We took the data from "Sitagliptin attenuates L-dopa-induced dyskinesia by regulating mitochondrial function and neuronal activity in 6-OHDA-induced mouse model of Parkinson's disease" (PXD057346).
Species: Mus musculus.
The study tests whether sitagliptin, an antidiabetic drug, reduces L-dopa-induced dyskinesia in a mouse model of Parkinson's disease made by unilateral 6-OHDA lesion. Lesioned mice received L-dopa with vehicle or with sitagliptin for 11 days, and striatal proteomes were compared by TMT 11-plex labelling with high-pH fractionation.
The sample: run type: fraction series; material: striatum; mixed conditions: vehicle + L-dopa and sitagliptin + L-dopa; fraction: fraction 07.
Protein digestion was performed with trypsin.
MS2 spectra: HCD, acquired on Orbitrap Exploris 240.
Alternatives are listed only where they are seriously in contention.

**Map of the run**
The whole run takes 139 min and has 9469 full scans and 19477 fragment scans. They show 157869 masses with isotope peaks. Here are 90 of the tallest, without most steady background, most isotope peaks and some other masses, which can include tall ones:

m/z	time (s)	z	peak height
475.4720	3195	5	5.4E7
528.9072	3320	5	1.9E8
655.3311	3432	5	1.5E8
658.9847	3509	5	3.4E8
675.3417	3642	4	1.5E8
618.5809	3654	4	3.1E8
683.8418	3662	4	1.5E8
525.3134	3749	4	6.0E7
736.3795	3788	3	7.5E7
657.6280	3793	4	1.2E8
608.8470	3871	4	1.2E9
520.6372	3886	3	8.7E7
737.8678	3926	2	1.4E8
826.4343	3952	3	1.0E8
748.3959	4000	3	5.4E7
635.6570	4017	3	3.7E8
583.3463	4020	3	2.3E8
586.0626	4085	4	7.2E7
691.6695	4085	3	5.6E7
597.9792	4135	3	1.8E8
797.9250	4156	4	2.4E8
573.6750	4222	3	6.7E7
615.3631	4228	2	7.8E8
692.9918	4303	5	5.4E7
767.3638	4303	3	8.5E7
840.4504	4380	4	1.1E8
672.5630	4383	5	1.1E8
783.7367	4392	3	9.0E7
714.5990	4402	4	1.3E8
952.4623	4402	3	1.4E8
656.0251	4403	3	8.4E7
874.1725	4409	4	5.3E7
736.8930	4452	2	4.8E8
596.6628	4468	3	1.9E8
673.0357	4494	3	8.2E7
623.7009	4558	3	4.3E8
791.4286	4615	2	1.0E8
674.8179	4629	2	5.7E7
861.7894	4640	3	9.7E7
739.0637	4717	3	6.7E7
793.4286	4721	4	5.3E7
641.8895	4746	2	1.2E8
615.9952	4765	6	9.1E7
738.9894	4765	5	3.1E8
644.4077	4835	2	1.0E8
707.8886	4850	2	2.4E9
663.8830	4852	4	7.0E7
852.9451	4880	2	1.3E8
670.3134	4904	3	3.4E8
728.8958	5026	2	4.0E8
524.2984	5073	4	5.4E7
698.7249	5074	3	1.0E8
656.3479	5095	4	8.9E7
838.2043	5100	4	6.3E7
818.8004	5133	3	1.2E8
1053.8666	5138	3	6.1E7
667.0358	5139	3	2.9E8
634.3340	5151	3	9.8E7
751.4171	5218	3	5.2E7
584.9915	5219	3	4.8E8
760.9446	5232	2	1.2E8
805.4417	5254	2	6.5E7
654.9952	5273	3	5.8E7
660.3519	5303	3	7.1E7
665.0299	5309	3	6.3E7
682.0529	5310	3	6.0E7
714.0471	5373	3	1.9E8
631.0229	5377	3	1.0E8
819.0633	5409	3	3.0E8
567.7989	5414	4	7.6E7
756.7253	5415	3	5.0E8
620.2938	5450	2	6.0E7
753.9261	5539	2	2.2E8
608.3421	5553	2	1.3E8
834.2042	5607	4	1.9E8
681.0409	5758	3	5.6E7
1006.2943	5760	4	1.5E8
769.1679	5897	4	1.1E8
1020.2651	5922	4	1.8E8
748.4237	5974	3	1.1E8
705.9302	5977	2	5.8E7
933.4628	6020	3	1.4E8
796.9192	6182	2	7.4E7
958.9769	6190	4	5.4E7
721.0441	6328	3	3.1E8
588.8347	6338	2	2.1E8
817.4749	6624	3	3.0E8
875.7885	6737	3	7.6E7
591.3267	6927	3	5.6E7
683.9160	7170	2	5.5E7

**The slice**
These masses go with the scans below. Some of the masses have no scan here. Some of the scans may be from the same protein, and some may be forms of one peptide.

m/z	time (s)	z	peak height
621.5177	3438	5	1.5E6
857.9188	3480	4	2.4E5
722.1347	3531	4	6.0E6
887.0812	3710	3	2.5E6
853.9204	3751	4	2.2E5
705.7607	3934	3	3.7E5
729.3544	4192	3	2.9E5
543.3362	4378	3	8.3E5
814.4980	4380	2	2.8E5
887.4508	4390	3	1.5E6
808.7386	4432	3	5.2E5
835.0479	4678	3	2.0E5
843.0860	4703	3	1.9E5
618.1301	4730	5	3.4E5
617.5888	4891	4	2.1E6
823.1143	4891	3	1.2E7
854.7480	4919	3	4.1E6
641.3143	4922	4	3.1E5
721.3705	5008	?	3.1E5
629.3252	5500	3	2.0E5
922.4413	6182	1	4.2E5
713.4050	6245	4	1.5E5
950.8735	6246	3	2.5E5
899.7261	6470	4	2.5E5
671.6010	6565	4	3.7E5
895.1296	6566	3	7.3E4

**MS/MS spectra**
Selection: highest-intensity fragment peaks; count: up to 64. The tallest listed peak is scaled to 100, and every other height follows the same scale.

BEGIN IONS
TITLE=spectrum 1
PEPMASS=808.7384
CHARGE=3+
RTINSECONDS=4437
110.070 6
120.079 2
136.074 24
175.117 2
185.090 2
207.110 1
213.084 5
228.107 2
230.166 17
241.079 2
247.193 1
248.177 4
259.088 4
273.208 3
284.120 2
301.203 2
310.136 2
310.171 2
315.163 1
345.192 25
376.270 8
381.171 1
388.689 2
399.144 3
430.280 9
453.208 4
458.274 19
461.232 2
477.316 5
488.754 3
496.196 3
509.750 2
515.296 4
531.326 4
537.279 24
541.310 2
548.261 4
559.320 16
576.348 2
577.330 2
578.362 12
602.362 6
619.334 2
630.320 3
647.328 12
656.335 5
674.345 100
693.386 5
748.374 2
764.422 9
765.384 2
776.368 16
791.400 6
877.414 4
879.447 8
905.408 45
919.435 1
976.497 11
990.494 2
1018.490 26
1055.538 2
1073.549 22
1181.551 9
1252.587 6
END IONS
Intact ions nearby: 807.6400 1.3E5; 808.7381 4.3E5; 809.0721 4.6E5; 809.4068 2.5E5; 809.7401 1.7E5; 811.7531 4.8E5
Top candidate: [TMT6plex]-AC[Carbamidomethyl]SVEELYAVPPDADTTK[TMT6plex]
Probability: 99%
Peak identities:
mz,ion
376.270,y1
477.316,y2
578.362,y3
693.386,y4
764.422,y5
879.447,y6
976.497,y7
488.754,y7 2+
1073.549,y8
537.279,y8 2+
301.203,b1
461.232,b2
548.261,b3
647.328,b4
776.368,b5
905.408,b6
1018.490,b7
1181.551,b8
1252.587,b9
1055.538,y8-H2O
273.208,a1
619.334,a4
748.374,a5
877.414,a6
990.494,a7
185.090,PD-CO internal
213.084,PD internal
241.079,EE-H2O internal
259.088,EE internal
284.120,PDA internal
310.136,PPD internal
381.171,PPDA internal
399.144,PDAD internal
496.196,PPDAD internal
136.074,imm(Y)
230.166,cleaved tag

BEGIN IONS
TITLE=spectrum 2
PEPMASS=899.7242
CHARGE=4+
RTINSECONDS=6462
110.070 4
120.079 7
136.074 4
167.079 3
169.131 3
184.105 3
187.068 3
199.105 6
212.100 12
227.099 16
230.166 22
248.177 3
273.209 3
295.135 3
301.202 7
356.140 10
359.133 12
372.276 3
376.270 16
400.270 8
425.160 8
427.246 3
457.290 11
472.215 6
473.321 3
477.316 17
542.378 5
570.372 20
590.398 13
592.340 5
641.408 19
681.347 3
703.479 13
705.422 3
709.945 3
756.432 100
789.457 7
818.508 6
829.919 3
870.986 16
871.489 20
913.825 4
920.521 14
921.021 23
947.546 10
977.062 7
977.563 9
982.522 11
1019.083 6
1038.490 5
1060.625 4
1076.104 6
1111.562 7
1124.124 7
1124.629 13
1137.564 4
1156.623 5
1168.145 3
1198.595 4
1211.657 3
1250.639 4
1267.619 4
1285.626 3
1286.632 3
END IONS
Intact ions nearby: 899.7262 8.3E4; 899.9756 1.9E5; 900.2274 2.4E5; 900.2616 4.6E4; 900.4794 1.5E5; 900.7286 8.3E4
Top candidate: [TMT6plex]-AVGIADPEESSPNM[Oxidation]IVYC[Carbamidomethyl]K[TMT6plex]IEDIITK[TMT6plex]
Probability: 99%
Peak identities:
mz,ion
376.270,y1
477.316,y2
590.398,y3
703.479,y4
818.508,y5
947.546,y6
1060.625,y7
789.457,y9 2+
870.986,y10 2+
920.521,y11 2+
977.062,y12 2+
301.202,b1
400.270,b2
457.290,b3
570.372,b4
641.408,b5
756.432,b6
982.522,b8
1111.562,b9
1198.595,b10
1285.626,b11
1267.619,b11-H2O
273.209,a1
372.276,a2
542.378,a4
184.105,PN-CO internal
187.068,AD internal
199.105,PE-CO internal
212.100,PN internal
227.099,PE internal
356.140,PEE internal
359.133,PNM[Oxidation] internal
472.215,PNM[Oxidation]I internal
681.347,YC[Carbamidomethyl]K[TMT6plex] internal
136.074,imm(Y)
230.166,cleaved tag
871.489,y10 2+ isotope
921.021,y11 2+ isotope
977.563,y12 2+ isotope
1286.632,b11 isotope

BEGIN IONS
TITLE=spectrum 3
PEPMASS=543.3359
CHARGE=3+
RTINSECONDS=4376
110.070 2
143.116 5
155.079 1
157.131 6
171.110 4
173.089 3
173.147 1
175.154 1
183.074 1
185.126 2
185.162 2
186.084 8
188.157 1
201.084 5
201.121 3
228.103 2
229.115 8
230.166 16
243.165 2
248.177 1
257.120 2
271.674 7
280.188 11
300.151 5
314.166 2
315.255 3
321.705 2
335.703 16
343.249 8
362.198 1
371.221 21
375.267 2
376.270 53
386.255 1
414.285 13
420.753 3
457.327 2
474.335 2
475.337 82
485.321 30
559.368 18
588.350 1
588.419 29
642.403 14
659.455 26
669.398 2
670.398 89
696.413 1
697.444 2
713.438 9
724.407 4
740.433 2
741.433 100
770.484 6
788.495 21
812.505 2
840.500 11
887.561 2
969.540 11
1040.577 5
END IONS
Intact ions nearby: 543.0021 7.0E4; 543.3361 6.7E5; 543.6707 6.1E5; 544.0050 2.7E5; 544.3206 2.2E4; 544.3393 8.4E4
Top candidate: [TMT6plex]-IAAGQAVEAIVK[TMT6plex]
Probability: 99%
Peak identities:
mz,ion
376.270,y1
475.337,y2
588.419,y3
659.455,y4
788.495,y5
887.561,y6
343.249,b1
414.285,b2
485.321,b3
670.398,b5
741.433,b6
840.500,b7
969.540,b8
1040.577,b9
770.484,y5-H2O
724.407,b6-NH3
315.255,a1
457.327,a3
642.403,a5
713.438,a6
812.505,a7
143.116,AV-CO internal
157.131,AI-CO internal
171.110,AV internal
173.089,EA-CO internal
183.074,EA-H2O internal
185.126,AI internal
186.084,GQ internal
201.084,EA internal
201.121,VE-CO internal
229.115,VE internal
257.120,AGQ internal
300.151,AVE internal
314.166,EAI internal
230.166,cleaved tag

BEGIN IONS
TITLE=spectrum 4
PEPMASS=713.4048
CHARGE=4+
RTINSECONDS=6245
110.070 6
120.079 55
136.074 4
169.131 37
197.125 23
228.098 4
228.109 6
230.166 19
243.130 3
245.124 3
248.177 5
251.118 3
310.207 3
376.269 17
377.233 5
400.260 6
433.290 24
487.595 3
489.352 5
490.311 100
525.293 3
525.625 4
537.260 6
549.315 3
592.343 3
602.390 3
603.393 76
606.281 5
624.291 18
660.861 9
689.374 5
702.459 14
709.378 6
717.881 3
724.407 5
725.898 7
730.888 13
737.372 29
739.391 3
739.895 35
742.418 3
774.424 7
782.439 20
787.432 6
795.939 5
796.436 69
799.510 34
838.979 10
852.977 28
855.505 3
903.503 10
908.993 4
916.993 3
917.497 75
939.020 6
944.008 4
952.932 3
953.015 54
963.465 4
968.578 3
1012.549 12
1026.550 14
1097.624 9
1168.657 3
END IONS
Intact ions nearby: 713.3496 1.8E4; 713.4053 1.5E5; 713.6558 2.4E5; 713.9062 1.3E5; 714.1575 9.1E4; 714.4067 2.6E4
Top candidate: [TMT6plex]-FC[Carbamidomethyl]SLPEK[TMT6plex]GTLIEAFPVLGGK[TMT6plex]
Probability: 99%
Peak identities:
mz,ion
376.269,y1
433.290,y2
490.311,y3
603.393,y4
702.459,y5
799.510,y6
400.260,y6 2+
377.233,b1
537.260,b2
624.291,b3
737.372,b4
963.465,b6
660.861,b7 2+
689.374,b8 2+
739.895,b9 2+
796.436,b10 2+
852.977,b11 2+
917.497,b12 2+
953.015,b13 2+
1026.550,b14 2+
606.281,b3-H2O
730.888,b9-H2O 2+
787.432,b10-H2O 2+
908.993,b12-NH3 2+
944.008,b13-H2O 2+
709.378,a4
169.131,PV-CO internal
197.125,PV internal
243.130,IE internal
245.124,FP internal
310.207,PVL internal
742.418,PEK[TMT6plex]GT internal
855.505,PEK[TMT6plex]GTL internal
120.079,imm(F)
230.166,cleaved tag

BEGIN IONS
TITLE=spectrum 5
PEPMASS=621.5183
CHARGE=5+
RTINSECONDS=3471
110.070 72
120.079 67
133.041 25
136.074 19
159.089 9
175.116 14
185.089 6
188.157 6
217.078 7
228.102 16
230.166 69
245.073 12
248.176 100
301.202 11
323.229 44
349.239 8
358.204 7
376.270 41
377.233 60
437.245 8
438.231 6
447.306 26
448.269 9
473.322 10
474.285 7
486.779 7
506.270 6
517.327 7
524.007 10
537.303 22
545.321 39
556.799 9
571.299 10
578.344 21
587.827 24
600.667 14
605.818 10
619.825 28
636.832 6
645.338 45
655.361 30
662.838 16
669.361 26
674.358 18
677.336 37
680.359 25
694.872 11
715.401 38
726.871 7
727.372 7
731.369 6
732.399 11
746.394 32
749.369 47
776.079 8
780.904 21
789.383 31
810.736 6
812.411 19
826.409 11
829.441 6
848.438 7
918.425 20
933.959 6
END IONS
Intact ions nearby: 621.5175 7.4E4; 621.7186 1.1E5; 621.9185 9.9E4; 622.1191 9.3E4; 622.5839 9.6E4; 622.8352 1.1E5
Top candidate: [TMT6plex]-AFWDVHRPVPGC[Carbamidomethyl]VNTTEM[Oxidation]DIRK[TMT6plex] with an M+1 precursor
Probability: 80%
Could also be: [TMT6plex]-AFWDVHRPVPGC[Carbamidomethyl]VN[Deamidated]TTEM[Oxidation]DIRK[TMT6plex], 15%
Either deamidation, or the instrument picked a heavier isotope.
Peak identities for the first candidate:
mz,ion
376.270,y1
323.229,y3 2+
301.202,b1
448.269,b2
749.369,b4
848.438,b5
571.299,b7 2+
619.825,b8 2+
669.361,b9 2+
746.394,b11 2+
826.409,b12 2+
110.070,imm(H)
120.079,imm(F)
133.041,imm(C(cam))
159.089,imm(W)
230.166,cleaved tag

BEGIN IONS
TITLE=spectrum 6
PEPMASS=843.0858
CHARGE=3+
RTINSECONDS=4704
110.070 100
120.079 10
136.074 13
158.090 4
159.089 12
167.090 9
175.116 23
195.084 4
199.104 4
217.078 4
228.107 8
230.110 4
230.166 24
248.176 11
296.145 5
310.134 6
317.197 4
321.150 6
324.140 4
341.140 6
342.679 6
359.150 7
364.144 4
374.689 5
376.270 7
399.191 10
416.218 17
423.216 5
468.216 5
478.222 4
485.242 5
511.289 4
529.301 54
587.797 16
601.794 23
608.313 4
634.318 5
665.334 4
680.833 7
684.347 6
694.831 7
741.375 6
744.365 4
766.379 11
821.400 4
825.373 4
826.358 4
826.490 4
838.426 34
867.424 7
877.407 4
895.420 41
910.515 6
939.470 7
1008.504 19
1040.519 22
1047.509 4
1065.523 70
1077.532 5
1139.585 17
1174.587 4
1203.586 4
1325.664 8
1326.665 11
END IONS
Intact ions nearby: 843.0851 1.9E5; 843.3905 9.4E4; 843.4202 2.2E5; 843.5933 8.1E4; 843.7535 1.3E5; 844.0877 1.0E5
Top candidate: [TMT6plex]-SFGSGTELGHWVTTPPDIPGSR
Probability: 99%
Peak identities:
mz,ion
175.116,y1
416.218,y4
529.301,y5
741.375,y7
838.426,y8
939.470,y9
1040.519,y10
1139.585,y11
1325.664,y12
317.197,b1
608.313,b4
665.334,b5
766.379,b6
895.420,b7
1008.504,b8
1065.523,b9
601.794,b10 2+
694.831,b11 2+
744.365,b12 2+
158.090,y1-NH3
399.191,y4-NH3
511.289,y5-H2O
821.400,y8-NH3
877.407,b7-H2O
1047.509,b18-H2O 2+
867.424,a7
167.090,GH-CO internal
195.084,GH internal
199.104,TP internal
296.145,HW-CO internal
310.134,PPD internal
324.140,HW internal
423.216,PPDI internal
110.070,imm(H)
120.079,imm(F)
159.089,imm(W)
230.166,cleaved tag
1326.665,y12 isotope

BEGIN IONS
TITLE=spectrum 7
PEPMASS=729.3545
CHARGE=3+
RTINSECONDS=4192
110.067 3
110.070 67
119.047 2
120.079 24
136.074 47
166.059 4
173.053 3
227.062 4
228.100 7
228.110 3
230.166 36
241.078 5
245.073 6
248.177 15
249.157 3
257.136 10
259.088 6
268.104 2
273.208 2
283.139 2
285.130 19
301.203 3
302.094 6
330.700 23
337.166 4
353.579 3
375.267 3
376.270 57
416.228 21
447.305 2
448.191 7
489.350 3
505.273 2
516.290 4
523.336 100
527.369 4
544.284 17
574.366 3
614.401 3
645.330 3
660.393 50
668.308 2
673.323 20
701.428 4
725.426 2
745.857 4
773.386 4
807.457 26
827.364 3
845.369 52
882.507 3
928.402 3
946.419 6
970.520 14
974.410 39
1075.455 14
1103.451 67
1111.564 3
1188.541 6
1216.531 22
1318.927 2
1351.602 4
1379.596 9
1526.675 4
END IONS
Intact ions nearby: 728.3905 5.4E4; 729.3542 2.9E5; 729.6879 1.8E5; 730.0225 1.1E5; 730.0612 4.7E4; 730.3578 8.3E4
Top candidate: [TMT6plex]-ADQEGDEELYFHFK[TMT6plex]
Probability: 99%
Peak identities:
mz,ion
376.270,y1
523.336,y2
660.393,y3
330.700,y3 2+
807.457,y4
970.520,y5
301.203,b1
416.228,b2
544.284,b3
673.323,b4
845.369,b6
974.410,b7
1103.451,b8
1216.531,b9
1379.596,b10
827.364,b6-H2O
273.208,a1
516.290,a3
645.330,a4
946.419,a7
1075.455,a8
1188.541,a9
1351.602,a10
173.053,GD internal
227.062,DE-H2O internal
241.078,EE-H2O internal
245.073,DE internal
257.136,FH-CO internal
259.088,EE internal
285.130,FH internal
302.094,EGD internal
448.191,YFH internal
110.070,imm(H)
120.079,imm(F)
136.074,imm(Y)
230.166,cleaved tag

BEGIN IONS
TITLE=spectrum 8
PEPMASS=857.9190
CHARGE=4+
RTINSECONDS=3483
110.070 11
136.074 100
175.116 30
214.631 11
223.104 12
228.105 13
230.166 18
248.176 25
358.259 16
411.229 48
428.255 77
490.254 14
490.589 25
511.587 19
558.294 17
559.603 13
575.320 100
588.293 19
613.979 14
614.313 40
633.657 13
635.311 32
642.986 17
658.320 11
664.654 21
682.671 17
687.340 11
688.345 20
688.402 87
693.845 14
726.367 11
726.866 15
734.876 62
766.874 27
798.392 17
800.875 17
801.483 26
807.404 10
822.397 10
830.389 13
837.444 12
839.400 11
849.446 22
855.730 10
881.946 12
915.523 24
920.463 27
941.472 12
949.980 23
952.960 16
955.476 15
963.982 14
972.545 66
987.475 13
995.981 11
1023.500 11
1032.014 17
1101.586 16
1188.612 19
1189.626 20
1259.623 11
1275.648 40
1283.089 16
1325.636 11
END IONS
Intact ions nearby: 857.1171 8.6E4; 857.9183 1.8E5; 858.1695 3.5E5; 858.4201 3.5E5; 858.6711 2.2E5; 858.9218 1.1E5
Top candidate: [TMT6plex]-M[Oxidation]VRQPSRESTDGSINSYSSEGNLIFPGVR
Probability: 99%
Peak identities:
mz,ion
175.116,y1
428.255,y4
214.631,y4 2+
575.320,y5
688.402,y6
801.483,y7
915.523,y8
972.545,y9
1101.586,y10
1188.612,y11
1275.648,y12
766.874,b11 2+
511.587,b11 3+
559.603,b13 3+
635.311,b15 3+
995.981,b16 2+
411.229,y4-NH3
558.294,y5-NH3
830.389,b13-NH3 2+
136.074,imm(Y)
230.166,cleaved tag

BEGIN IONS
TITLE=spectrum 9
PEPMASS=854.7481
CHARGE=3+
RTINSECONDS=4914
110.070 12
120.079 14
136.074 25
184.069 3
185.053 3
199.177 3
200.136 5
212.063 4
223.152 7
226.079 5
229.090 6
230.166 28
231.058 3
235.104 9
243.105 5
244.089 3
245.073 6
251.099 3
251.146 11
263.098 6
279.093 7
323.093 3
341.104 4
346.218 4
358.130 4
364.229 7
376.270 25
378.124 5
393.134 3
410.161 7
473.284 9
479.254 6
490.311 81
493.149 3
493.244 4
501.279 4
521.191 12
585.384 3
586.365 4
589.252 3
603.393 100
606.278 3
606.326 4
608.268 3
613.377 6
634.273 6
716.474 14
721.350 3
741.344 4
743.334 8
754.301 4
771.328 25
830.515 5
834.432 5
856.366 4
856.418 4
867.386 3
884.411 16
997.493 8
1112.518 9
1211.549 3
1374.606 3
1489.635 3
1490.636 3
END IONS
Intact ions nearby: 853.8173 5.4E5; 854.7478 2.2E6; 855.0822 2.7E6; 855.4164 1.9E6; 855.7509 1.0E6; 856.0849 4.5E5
Top candidate: YDNQIHIIDFDDENNIINK[TMT6plex]
Probability: 99%
Peak identities:
mz,ion
376.270,y1
490.311,y2
603.393,y3
716.474,y4
830.515,y5
279.093,b2
393.134,b3
521.191,b4
634.273,b5
771.328,b6
884.411,b7
997.493,b8
1112.518,b9
1374.606,b11
1489.635,b12
473.284,y2-NH3
585.384,y3-H2O
586.365,y3-NH3
754.301,b6-NH3
867.386,b7-NH3
251.099,a2
606.278,a5
743.334,a6
856.418,a7
223.152,IH-CO internal
226.079,EN-H2O internal
229.090,NN internal
231.058,DD internal
235.104,DF-CO internal
243.105,NQ internal
244.089,EN internal
245.073,DE internal
251.146,IH internal
263.098,DF internal
358.130,DNQ internal
364.229,IHI internal
378.124,DFD internal
479.254,HIID internal
493.149,DFDD internal
493.244,NQIH internal
110.070,imm(H)
120.079,imm(F)
136.074,imm(Y)
230.166,cleaved tag
1490.636,b12 isotope

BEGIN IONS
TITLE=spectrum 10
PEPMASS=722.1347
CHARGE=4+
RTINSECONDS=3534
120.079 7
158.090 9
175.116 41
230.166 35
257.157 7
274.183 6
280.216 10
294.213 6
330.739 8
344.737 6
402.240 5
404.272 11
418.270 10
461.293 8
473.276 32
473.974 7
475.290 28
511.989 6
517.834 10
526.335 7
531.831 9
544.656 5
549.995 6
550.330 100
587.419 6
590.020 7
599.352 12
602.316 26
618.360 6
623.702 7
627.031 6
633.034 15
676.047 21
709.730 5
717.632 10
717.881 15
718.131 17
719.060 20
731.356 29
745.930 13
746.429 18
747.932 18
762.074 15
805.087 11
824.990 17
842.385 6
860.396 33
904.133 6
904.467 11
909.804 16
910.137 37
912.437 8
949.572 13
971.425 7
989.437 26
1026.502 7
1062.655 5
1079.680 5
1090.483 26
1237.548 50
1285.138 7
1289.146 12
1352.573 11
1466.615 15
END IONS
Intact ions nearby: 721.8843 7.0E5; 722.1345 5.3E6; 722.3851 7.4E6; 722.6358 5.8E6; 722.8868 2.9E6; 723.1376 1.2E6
Top candidate: [TMT6plex]-K[TMT6plex]TFNIK[TMT6plex]NDFTEEEEAQVR
Probability: 99%
Peak identities:
mz,ion
175.116,y1
274.183,y2
402.240,y3
473.276,y4
602.316,y5
731.356,y6
860.396,y7
989.437,y8
1090.483,y9
1237.548,y10
1352.573,y11
1466.615,y12
912.437,y13 2+
587.419,b1
294.213,b1 2+
344.737,b2 2+
418.270,b3 2+
949.572,b4
475.290,b4 2+
1062.655,b5
531.831,b5 2+
473.974,b6 3+
511.989,b7 3+
824.990,b8 2+
550.330,b8 3+
599.352,b9 3+
633.034,b10 3+
676.047,b11 3+
719.060,b12 3+
762.074,b13 3+
805.087,b14 3+
904.467,b17 3+
158.090,y1-NH3
257.157,y2-NH3
842.385,y7-H2O
971.425,y8-H2O
717.632,prec-H2O 4+
717.881,prec-NH3 4+
120.079,imm(F)
230.166,cleaved tag
718.131,prec-NH3 4+ isotope

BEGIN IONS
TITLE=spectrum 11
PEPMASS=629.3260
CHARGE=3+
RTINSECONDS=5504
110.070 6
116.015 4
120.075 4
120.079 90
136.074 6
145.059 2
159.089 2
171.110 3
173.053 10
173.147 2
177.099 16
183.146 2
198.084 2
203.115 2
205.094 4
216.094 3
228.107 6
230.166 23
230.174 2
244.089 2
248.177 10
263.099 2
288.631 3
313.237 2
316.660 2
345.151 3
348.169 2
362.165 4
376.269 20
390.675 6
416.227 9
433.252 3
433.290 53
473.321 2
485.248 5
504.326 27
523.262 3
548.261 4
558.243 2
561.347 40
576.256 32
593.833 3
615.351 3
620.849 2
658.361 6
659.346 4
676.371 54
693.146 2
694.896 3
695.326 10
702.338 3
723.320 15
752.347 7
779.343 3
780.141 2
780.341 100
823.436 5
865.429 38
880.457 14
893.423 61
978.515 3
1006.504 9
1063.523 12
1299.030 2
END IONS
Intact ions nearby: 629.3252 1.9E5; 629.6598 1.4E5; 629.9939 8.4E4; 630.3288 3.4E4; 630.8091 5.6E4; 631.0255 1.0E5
Top candidate: [TMT6plex]-GEC[Carbamidomethyl]FGLLGFN[Deamidated]GAGK[TMT6plex]
Probability: 99%
Peak identities:
mz,ion
376.269,y1
433.290,y2
504.326,y3
561.347,y4
676.371,y5
823.436,y6
880.457,y7
416.227,b2
576.256,b3
723.320,b4
780.341,b5
893.423,b6
1006.504,b7
1063.523,b8
659.346,y5-NH3
558.243,b3-H2O
548.261,a3
695.326,a4
752.347,a5
865.429,a6
978.515,a7
145.059,N[Deamidated]G-CO internal
171.110,GL internal
173.053,N[Deamidated]G internal
177.099,FG-CO internal
205.094,FG internal
244.089,N[Deamidated]GA internal
263.099,FN[Deamidated] internal
120.079,imm(F)
230.166,cleaved tag

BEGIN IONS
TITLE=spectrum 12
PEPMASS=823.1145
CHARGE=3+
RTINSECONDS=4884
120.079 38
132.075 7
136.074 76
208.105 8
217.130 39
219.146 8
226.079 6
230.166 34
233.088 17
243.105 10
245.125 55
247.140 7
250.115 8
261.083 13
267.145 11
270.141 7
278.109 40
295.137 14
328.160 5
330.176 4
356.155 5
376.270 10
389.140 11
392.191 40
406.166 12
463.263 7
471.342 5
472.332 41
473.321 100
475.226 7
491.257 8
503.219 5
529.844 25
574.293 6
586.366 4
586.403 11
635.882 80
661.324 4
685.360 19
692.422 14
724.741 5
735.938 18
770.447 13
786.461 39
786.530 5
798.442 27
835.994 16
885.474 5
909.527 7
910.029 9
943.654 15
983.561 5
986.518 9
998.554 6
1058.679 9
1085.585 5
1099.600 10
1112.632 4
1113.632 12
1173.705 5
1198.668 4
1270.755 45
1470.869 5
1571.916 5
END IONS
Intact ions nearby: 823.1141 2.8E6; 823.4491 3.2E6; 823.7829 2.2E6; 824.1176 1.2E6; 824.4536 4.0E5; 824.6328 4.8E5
Top candidate: YNQPFFVTSLPDDK[TMT6plex]IPK[TMT6plex]
Probability: 99%
Peak identities:
mz,ion
376.270,y1
473.321,y2
586.403,y3
943.654,y4
472.332,y4 2+
1058.679,y5
529.844,y5 2+
1173.705,y6
1270.755,y7
635.882,y7 2+
692.422,y8 2+
1470.869,y9
735.938,y9 2+
1571.916,y10
786.461,y10 2+
835.994,y11 2+
909.527,y12 2+
278.109,b2
406.166,b3
503.219,b4
261.083,b2-NH3
389.140,b3-NH3
250.115,a2
475.226,a4
217.130,PF-CO internal
219.146,FV-CO internal
243.105,NQ internal
245.125,PF internal
247.140,FV internal
267.145,FF-CO internal
295.137,FF internal
392.191,PFF internal
471.342,K[TMT6plex]I internal
491.257,PFFV internal
586.366,DK[TMT6plex]I internal
685.360,PDDK[TMT6plex] internal
798.442,PDDK[TMT6plex]I internal
120.079,imm(F)
136.074,imm(Y)
230.166,cleaved tag
910.029,y12 2+ isotope

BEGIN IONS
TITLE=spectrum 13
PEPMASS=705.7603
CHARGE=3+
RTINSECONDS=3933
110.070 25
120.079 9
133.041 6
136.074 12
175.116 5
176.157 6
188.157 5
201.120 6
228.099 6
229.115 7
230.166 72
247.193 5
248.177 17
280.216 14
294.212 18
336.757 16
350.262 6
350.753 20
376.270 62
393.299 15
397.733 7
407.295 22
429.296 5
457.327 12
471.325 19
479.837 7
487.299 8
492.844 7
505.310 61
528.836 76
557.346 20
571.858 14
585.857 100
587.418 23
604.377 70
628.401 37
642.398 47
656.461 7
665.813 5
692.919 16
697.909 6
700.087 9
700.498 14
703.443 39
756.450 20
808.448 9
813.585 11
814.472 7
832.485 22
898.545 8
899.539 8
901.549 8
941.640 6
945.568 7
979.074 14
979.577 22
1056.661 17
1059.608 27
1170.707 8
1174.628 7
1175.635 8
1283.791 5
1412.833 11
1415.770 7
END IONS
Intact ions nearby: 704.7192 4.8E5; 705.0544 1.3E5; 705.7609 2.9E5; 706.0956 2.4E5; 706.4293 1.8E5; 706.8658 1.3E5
Top candidate: [TMT6plex]-K[TMT6plex]ILQDGGLQ[Deamidated]VVEK[TMT6plex]
Probability: 99%
Peak identities:
mz,ion
376.270,y1
505.310,y2
604.377,y3
703.443,y4
832.485,y5
945.568,y6
1059.608,y8
1174.628,y9
1415.770,y11
587.418,b1
294.212,b1 2+
700.498,b2
350.753,b2 2+
813.585,b3
407.295,b3 2+
941.640,b4
471.325,b4 2+
1056.661,b5
528.836,b5 2+
557.346,b6 2+
1170.707,b7
585.857,b7 2+
1283.791,b8
642.398,b8 2+
1412.833,b9
756.450,b10 2+
487.299,y2-H2O
814.472,y5-H2O
697.909,b9-H2O 2+
700.087,prec-NH3 3+
201.120,Q[Deamidated]V-CO internal
229.115,Q[Deamidated]V internal
230.166,cleaved tag
1175.635,y9 isotope

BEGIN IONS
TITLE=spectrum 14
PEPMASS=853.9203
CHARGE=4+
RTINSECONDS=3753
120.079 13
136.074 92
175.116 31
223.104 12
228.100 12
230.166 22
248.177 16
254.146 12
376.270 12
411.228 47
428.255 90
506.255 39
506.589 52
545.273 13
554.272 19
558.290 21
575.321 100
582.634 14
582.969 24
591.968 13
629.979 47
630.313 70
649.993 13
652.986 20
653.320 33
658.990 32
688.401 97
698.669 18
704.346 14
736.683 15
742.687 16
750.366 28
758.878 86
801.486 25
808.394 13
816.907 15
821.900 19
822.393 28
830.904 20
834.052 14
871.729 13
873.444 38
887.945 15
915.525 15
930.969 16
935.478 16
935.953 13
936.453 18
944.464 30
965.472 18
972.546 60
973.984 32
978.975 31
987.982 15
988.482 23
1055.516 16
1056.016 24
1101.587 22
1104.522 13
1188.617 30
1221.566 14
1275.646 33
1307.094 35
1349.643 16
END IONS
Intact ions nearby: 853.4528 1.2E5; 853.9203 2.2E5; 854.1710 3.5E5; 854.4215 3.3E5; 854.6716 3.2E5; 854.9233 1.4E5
Compared with scan 8, this peptide measures about 15.99 Da lighter. Shared peaks include scan 8's y5, y6, y7, y8, y9, y10, y11 and y12. Shifted by that mass, divided by the ion's charge: that scan's b11 2+ to 758.878, b11 3+ to 506.255, b13 3+ to 554.272, b15 3+ to 629.979, b16 2+ to 987.982.
Top candidate: [TMT6plex]-MVRQPSRESTDGSINSYSSEGNLIFPGVR
Probability: 99%
Peak identities:
mz,ion
175.116,y1
428.255,y4
575.321,y5
688.401,y6
801.486,y7
915.525,y8
972.546,y9
1101.587,y10
1188.617,y11
1275.646,y12
758.878,b11 2+
506.255,b11 3+
830.904,b13 2+
554.272,b13 3+
591.968,b14 3+
944.464,b15 2+
629.979,b15 3+
987.982,b16 2+
658.990,b16 3+
411.228,y4-NH3
558.290,y5-NH3
750.366,b11-NH3 2+
821.900,b13-H2O 2+
822.393,b13-NH3 2+
935.953,b15-NH3 2+
978.975,b16-H2O 2+
1104.522,b18-NH3 2+
254.146,PGV internal
120.079,imm(F)
136.074,imm(Y)
230.166,cleaved tag
506.589,b11 3+ isotope
630.313,b15 3+ isotope
936.453,b15-NH3 2+ isotope
988.482,b16 2+ isotope

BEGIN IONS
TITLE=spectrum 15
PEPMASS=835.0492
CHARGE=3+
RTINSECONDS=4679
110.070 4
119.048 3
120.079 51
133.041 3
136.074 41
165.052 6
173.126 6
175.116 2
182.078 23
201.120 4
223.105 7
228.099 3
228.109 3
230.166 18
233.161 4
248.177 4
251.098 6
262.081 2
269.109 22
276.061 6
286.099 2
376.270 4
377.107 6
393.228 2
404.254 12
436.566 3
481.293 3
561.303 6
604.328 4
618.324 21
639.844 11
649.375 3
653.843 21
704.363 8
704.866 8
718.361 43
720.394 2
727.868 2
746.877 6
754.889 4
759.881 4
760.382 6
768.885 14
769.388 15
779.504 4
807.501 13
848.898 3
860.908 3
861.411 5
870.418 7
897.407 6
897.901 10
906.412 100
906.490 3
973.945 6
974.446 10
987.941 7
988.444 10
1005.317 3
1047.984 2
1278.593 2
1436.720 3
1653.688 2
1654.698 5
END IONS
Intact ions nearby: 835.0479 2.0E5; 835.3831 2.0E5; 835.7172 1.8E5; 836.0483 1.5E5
Top candidate: [TMT6plex]-YGK[TMT6plex]PGC[Carbamidomethyl]NAETC[Carbamidomethyl]DYFLSY
Probability: 99%
Peak identities:
mz,ion
182.078,y1
269.109,y2
393.228,b1
807.501,b3
404.254,b3 2+
481.293,b5 2+
561.303,b6 2+
618.324,b7 2+
653.843,b8 2+
718.361,b9 2+
768.885,b10 2+
848.898,b11 2+
906.412,b12 2+
987.941,b13 2+
251.098,y2-H2O
759.881,b10-H2O 2+
897.407,b12-H2O 2+
897.901,b12-NH3 2+
779.504,a3
173.126,LS-CO internal
201.120,LS internal
262.081,TC[Carbamidomethyl] internal
276.061,C[Carbamidomethyl]D internal
377.107,TC[Carbamidomethyl]D internal
120.079,imm(F)
133.041,imm(C(cam))
136.074,imm(Y)
230.166,cleaved tag
760.382,b10-H2O 2+ isotope
769.388,b10 2+ isotope
988.444,b13 2+ isotope

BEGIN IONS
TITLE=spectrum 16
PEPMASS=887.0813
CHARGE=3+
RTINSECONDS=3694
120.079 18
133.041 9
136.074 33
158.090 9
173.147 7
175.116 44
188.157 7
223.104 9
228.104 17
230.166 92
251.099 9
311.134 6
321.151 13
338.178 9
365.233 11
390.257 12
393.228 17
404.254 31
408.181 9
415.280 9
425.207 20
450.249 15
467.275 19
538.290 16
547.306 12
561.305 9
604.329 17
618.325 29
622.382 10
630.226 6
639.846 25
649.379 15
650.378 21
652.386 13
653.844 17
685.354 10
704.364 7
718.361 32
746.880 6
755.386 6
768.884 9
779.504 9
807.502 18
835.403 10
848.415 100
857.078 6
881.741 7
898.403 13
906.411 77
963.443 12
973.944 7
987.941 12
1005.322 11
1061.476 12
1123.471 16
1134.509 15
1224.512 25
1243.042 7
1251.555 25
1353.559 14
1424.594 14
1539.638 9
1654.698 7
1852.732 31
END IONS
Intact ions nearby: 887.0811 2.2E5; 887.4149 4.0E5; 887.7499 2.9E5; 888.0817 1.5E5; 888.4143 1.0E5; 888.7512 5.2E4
Compared with scan 15, this peptide measures about 156.10 Da heavier. Recurring here: scan 15's b3 2+, b6 2+, b7 2+, b8 2+, b9 2+, b10 2+, b12 2+ and b13 2+. Moved by the same mass: that scan's y1 to 338.178 (y2 here), y2 to 425.207 (y3 here).
Top candidate: [TMT6plex]-YGK[TMT6plex]PGC[Carbamidomethyl]NAETC[Carbamidomethyl]DYFLSYR
Probability: 99%
Peak identities:
mz,ion
175.116,y1
338.178,y2
425.207,y3
538.290,y4
685.354,y5
848.415,y6
963.443,y7
1123.471,y8
1224.512,y9
1353.559,y10
1424.594,y11
1852.732,y15
393.228,b1
450.249,b2
807.502,b3
404.254,b3 2+
561.305,b6 2+
618.325,b7 2+
653.844,b8 2+
718.361,b9 2+
768.884,b10 2+
906.411,b12 2+
987.941,b13 2+
1061.476,b14 2+
158.090,y1-NH3
321.151,y2-NH3
408.181,y3-NH3
365.233,a1
779.504,a3
223.104,SY-CO internal
251.099,SY internal
311.134,YF internal
415.280,GK[TMT6plex] internal
120.079,imm(F)
133.041,imm(C(cam))
136.074,imm(Y)
230.166,cleaved tag

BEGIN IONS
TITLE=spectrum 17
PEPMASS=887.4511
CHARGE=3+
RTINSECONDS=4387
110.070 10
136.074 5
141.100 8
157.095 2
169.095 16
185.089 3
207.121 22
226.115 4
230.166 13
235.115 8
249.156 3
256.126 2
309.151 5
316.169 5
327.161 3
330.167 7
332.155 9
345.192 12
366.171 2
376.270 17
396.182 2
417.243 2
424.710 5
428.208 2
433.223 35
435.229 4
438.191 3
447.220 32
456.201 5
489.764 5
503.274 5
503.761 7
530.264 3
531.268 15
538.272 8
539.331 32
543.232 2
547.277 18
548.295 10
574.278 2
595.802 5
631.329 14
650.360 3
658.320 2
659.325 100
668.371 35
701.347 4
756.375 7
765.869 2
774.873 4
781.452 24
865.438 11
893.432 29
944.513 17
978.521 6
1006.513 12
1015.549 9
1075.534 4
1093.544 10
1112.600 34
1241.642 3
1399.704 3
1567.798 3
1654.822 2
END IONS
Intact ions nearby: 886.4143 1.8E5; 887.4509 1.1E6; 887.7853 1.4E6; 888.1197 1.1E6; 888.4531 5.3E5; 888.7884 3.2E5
Top candidate: [TMT6plex]-DWQPHISPAGTEPAYIEYK[TMT6plex]
Probability: 99%
Peak identities:
mz,ion
376.270,y1
539.331,y2
668.371,y3
781.452,y4
944.513,y5
1015.549,y6
1112.600,y7
1241.642,y8
1399.704,y10
1567.798,y12
1654.822,y13
345.192,b1
531.268,b2
659.325,b3
756.375,b4
893.432,b5
447.220,b5 2+
1006.513,b6
503.761,b6 2+
1093.544,b7
547.277,b7 2+
595.802,b8 2+
774.873,b12 2+
650.360,y3-H2O
548.295,y7-NH3 2+
1075.534,b7-H2O
538.272,b7-H2O 2+
701.347,b11-H2O 2+
765.869,b12-H2O 2+
503.274,a2
865.438,a5
978.521,a6
141.100,PA-CO internal
157.095,SP-CO internal
169.095,PA internal
185.089,SP internal
207.121,PH-CO internal
226.115,QP internal
235.115,PH internal
256.126,SPA internal
327.161,PAGT internal
332.155,PAY internal
435.229,PHIS internal
456.201,PAGTE internal
574.278,PAYIE internal
110.070,imm(H)
136.074,imm(Y)
230.166,cleaved tag

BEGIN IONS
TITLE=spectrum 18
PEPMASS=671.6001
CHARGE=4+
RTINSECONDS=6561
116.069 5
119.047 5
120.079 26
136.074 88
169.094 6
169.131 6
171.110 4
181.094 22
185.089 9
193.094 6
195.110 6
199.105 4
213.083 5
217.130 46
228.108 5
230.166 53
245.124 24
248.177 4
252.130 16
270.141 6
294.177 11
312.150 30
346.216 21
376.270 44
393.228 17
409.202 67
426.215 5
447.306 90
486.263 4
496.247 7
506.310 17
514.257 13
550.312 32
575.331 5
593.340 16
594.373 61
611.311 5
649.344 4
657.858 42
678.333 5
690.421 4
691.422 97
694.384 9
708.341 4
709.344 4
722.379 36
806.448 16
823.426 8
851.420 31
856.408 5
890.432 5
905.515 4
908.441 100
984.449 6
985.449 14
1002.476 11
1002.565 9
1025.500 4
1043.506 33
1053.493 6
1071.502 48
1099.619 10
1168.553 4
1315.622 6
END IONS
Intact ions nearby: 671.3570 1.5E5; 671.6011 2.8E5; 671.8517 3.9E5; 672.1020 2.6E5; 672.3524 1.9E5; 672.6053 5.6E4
Top candidate: [TMT6plex]-YLSEEGYPFPTAPPVDPFAK[TMT6plex]
Probability: 99%
Peak identities:
mz,ion
376.270,y1
447.306,y2
594.373,y3
691.422,y4
346.216,y4 2+
806.448,y5
905.515,y6
1002.565,y7
1099.619,y8
550.312,y8 2+
393.228,b1
506.310,b2
593.340,b3
722.379,b4
851.420,b5
908.441,b6
1071.502,b7
1168.553,b8
1315.622,b9
575.331,b3-H2O
890.432,b6-H2O
1053.493,b7-H2O
694.384,a4
823.426,a5
1043.506,a7
169.094,AP internal
171.110,PT-CO internal
181.094,PT-H2O internal
185.089,DP-CO internal
195.110,PP internal
199.105,PT internal
213.083,DP internal
217.130,PF-CO internal
245.124,PF internal
252.130,PTA-H2O internal
270.141,PTA internal
294.177,PPV internal
312.150,PVD internal
409.202,PPVD internal
514.257,PFPTA internal
611.311,PFPTAP internal
120.079,imm(F)
136.074,imm(Y)
230.166,cleaved tag

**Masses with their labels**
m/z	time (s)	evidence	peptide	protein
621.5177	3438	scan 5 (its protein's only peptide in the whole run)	[TMT6plex]-AFWDVHRPVPGC[Carbamidomethyl]VNTTEM[Oxidation]DIRK[TMT6plex] with an M+1 precursor (uncertain)	Rgs6 (rests on one peptide)
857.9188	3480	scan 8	[TMT6plex]-M[Oxidation]VRQPSRESTDGSINSYSSEGNLIFPGVR	Rims1
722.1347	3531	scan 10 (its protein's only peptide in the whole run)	[TMT6plex]-K[TMT6plex]TFNIK[TMT6plex]NDFTEEEEAQVR	Skp1 (rests on one peptide)
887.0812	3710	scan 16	[TMT6plex]-YGK[TMT6plex]PGC[Carbamidomethyl]NAETC[Carbamidomethyl]DYFLSYR	Frrs1l
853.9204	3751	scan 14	[TMT6plex]-MVRQPSRESTDGSINSYSSEGNLIFPGVR	Rims1
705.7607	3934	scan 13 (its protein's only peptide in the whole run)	[TMT6plex]-K[TMT6plex]ILQDGGLQ[Deamidated]VVEK[TMT6plex]	Phgdh (rests on one peptide)
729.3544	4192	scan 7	[TMT6plex]-ADQEGDEELYFHFK[TMT6plex]	Epha7
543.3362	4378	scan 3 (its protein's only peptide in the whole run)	[TMT6plex]-IAAGQAVEAIVK[TMT6plex]	Btaf1 (rests on one peptide)
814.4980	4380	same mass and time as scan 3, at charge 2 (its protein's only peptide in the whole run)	[TMT6plex]-IAAGQAVEAIVK[TMT6plex]	Btaf1 (rests on one peptide)
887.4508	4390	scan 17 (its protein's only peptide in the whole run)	[TMT6plex]-DWQPHISPAGTEPAYIEYK[TMT6plex]	Dip2b (rests on one peptide)
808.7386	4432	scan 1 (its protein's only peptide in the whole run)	[TMT6plex]-AC[Carbamidomethyl]SVEELYAVPPDADTTK[TMT6plex]	Peak1 (rests on one peptide)
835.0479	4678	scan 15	[TMT6plex]-YGK[TMT6plex]PGC[Carbamidomethyl]NAETC[Carbamidomethyl]DYFLSY	Frrs1l
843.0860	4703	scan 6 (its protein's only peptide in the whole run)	[TMT6plex]-SFGSGTELGHWVTTPPDIPGSR	Slc25a46 (rests on one peptide)
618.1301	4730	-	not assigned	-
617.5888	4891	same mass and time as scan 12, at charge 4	YNQPFFVTSLPDDK[TMT6plex]IPK[TMT6plex]	Tpp2
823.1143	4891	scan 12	YNQPFFVTSLPDDK[TMT6plex]IPK[TMT6plex]	Tpp2
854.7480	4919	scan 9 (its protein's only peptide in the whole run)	YDNQIHIIDFDDENNIINK[TMT6plex]	Eipr1 (rests on one peptide)
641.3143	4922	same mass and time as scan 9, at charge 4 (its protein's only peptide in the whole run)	YDNQIHIIDFDDENNIINK[TMT6plex]	Eipr1 (rests on one peptide)
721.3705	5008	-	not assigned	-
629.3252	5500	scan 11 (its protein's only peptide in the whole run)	[TMT6plex]-GEC[Carbamidomethyl]FGLLGFN[Deamidated]GAGK[TMT6plex]	Abca3 (rests on one peptide)
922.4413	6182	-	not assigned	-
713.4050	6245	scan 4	[TMT6plex]-FC[Carbamidomethyl]SLPEK[TMT6plex]GTLIEAFPVLGGK[TMT6plex]	Tpp2
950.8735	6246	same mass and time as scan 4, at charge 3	[TMT6plex]-FC[Carbamidomethyl]SLPEK[TMT6plex]GTLIEAFPVLGGK[TMT6plex]	Tpp2
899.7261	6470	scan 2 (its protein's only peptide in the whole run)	[TMT6plex]-AVGIADPEESSPNM[Oxidation]IVYC[Carbamidomethyl]K[TMT6plex]IEDIITK[TMT6plex]	Rgs6 (rests on one peptide)
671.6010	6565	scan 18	[TMT6plex]-YLSEEGYPFPTAPPVDPFAK[TMT6plex]	Frrs1l
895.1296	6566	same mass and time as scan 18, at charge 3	[TMT6plex]-YLSEEGYPFPTAPPVDPFAK[TMT6plex]	Frrs1l

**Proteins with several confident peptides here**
- Scans 2 and 5: 2 peptides of Regulator of G-protein signaling 6 (Rgs6, Q9Z2H2). These scans cover residues 10-35 and 198-219 of its 472 residues.
- Scans 4 and 12: 2 peptides of Tripeptidyl-peptidase 2 (Tpp2, Q64514). These scans cover residues 709-728 and 945-961 of its 1262 residues.
- Scans 15, 16 and 18: 3 peptides of DOMON domain-containing protein FRRS1L (Frrs1l, B1AXV0). These scans cover residues 75-94 and 109-126 of its 293 residues.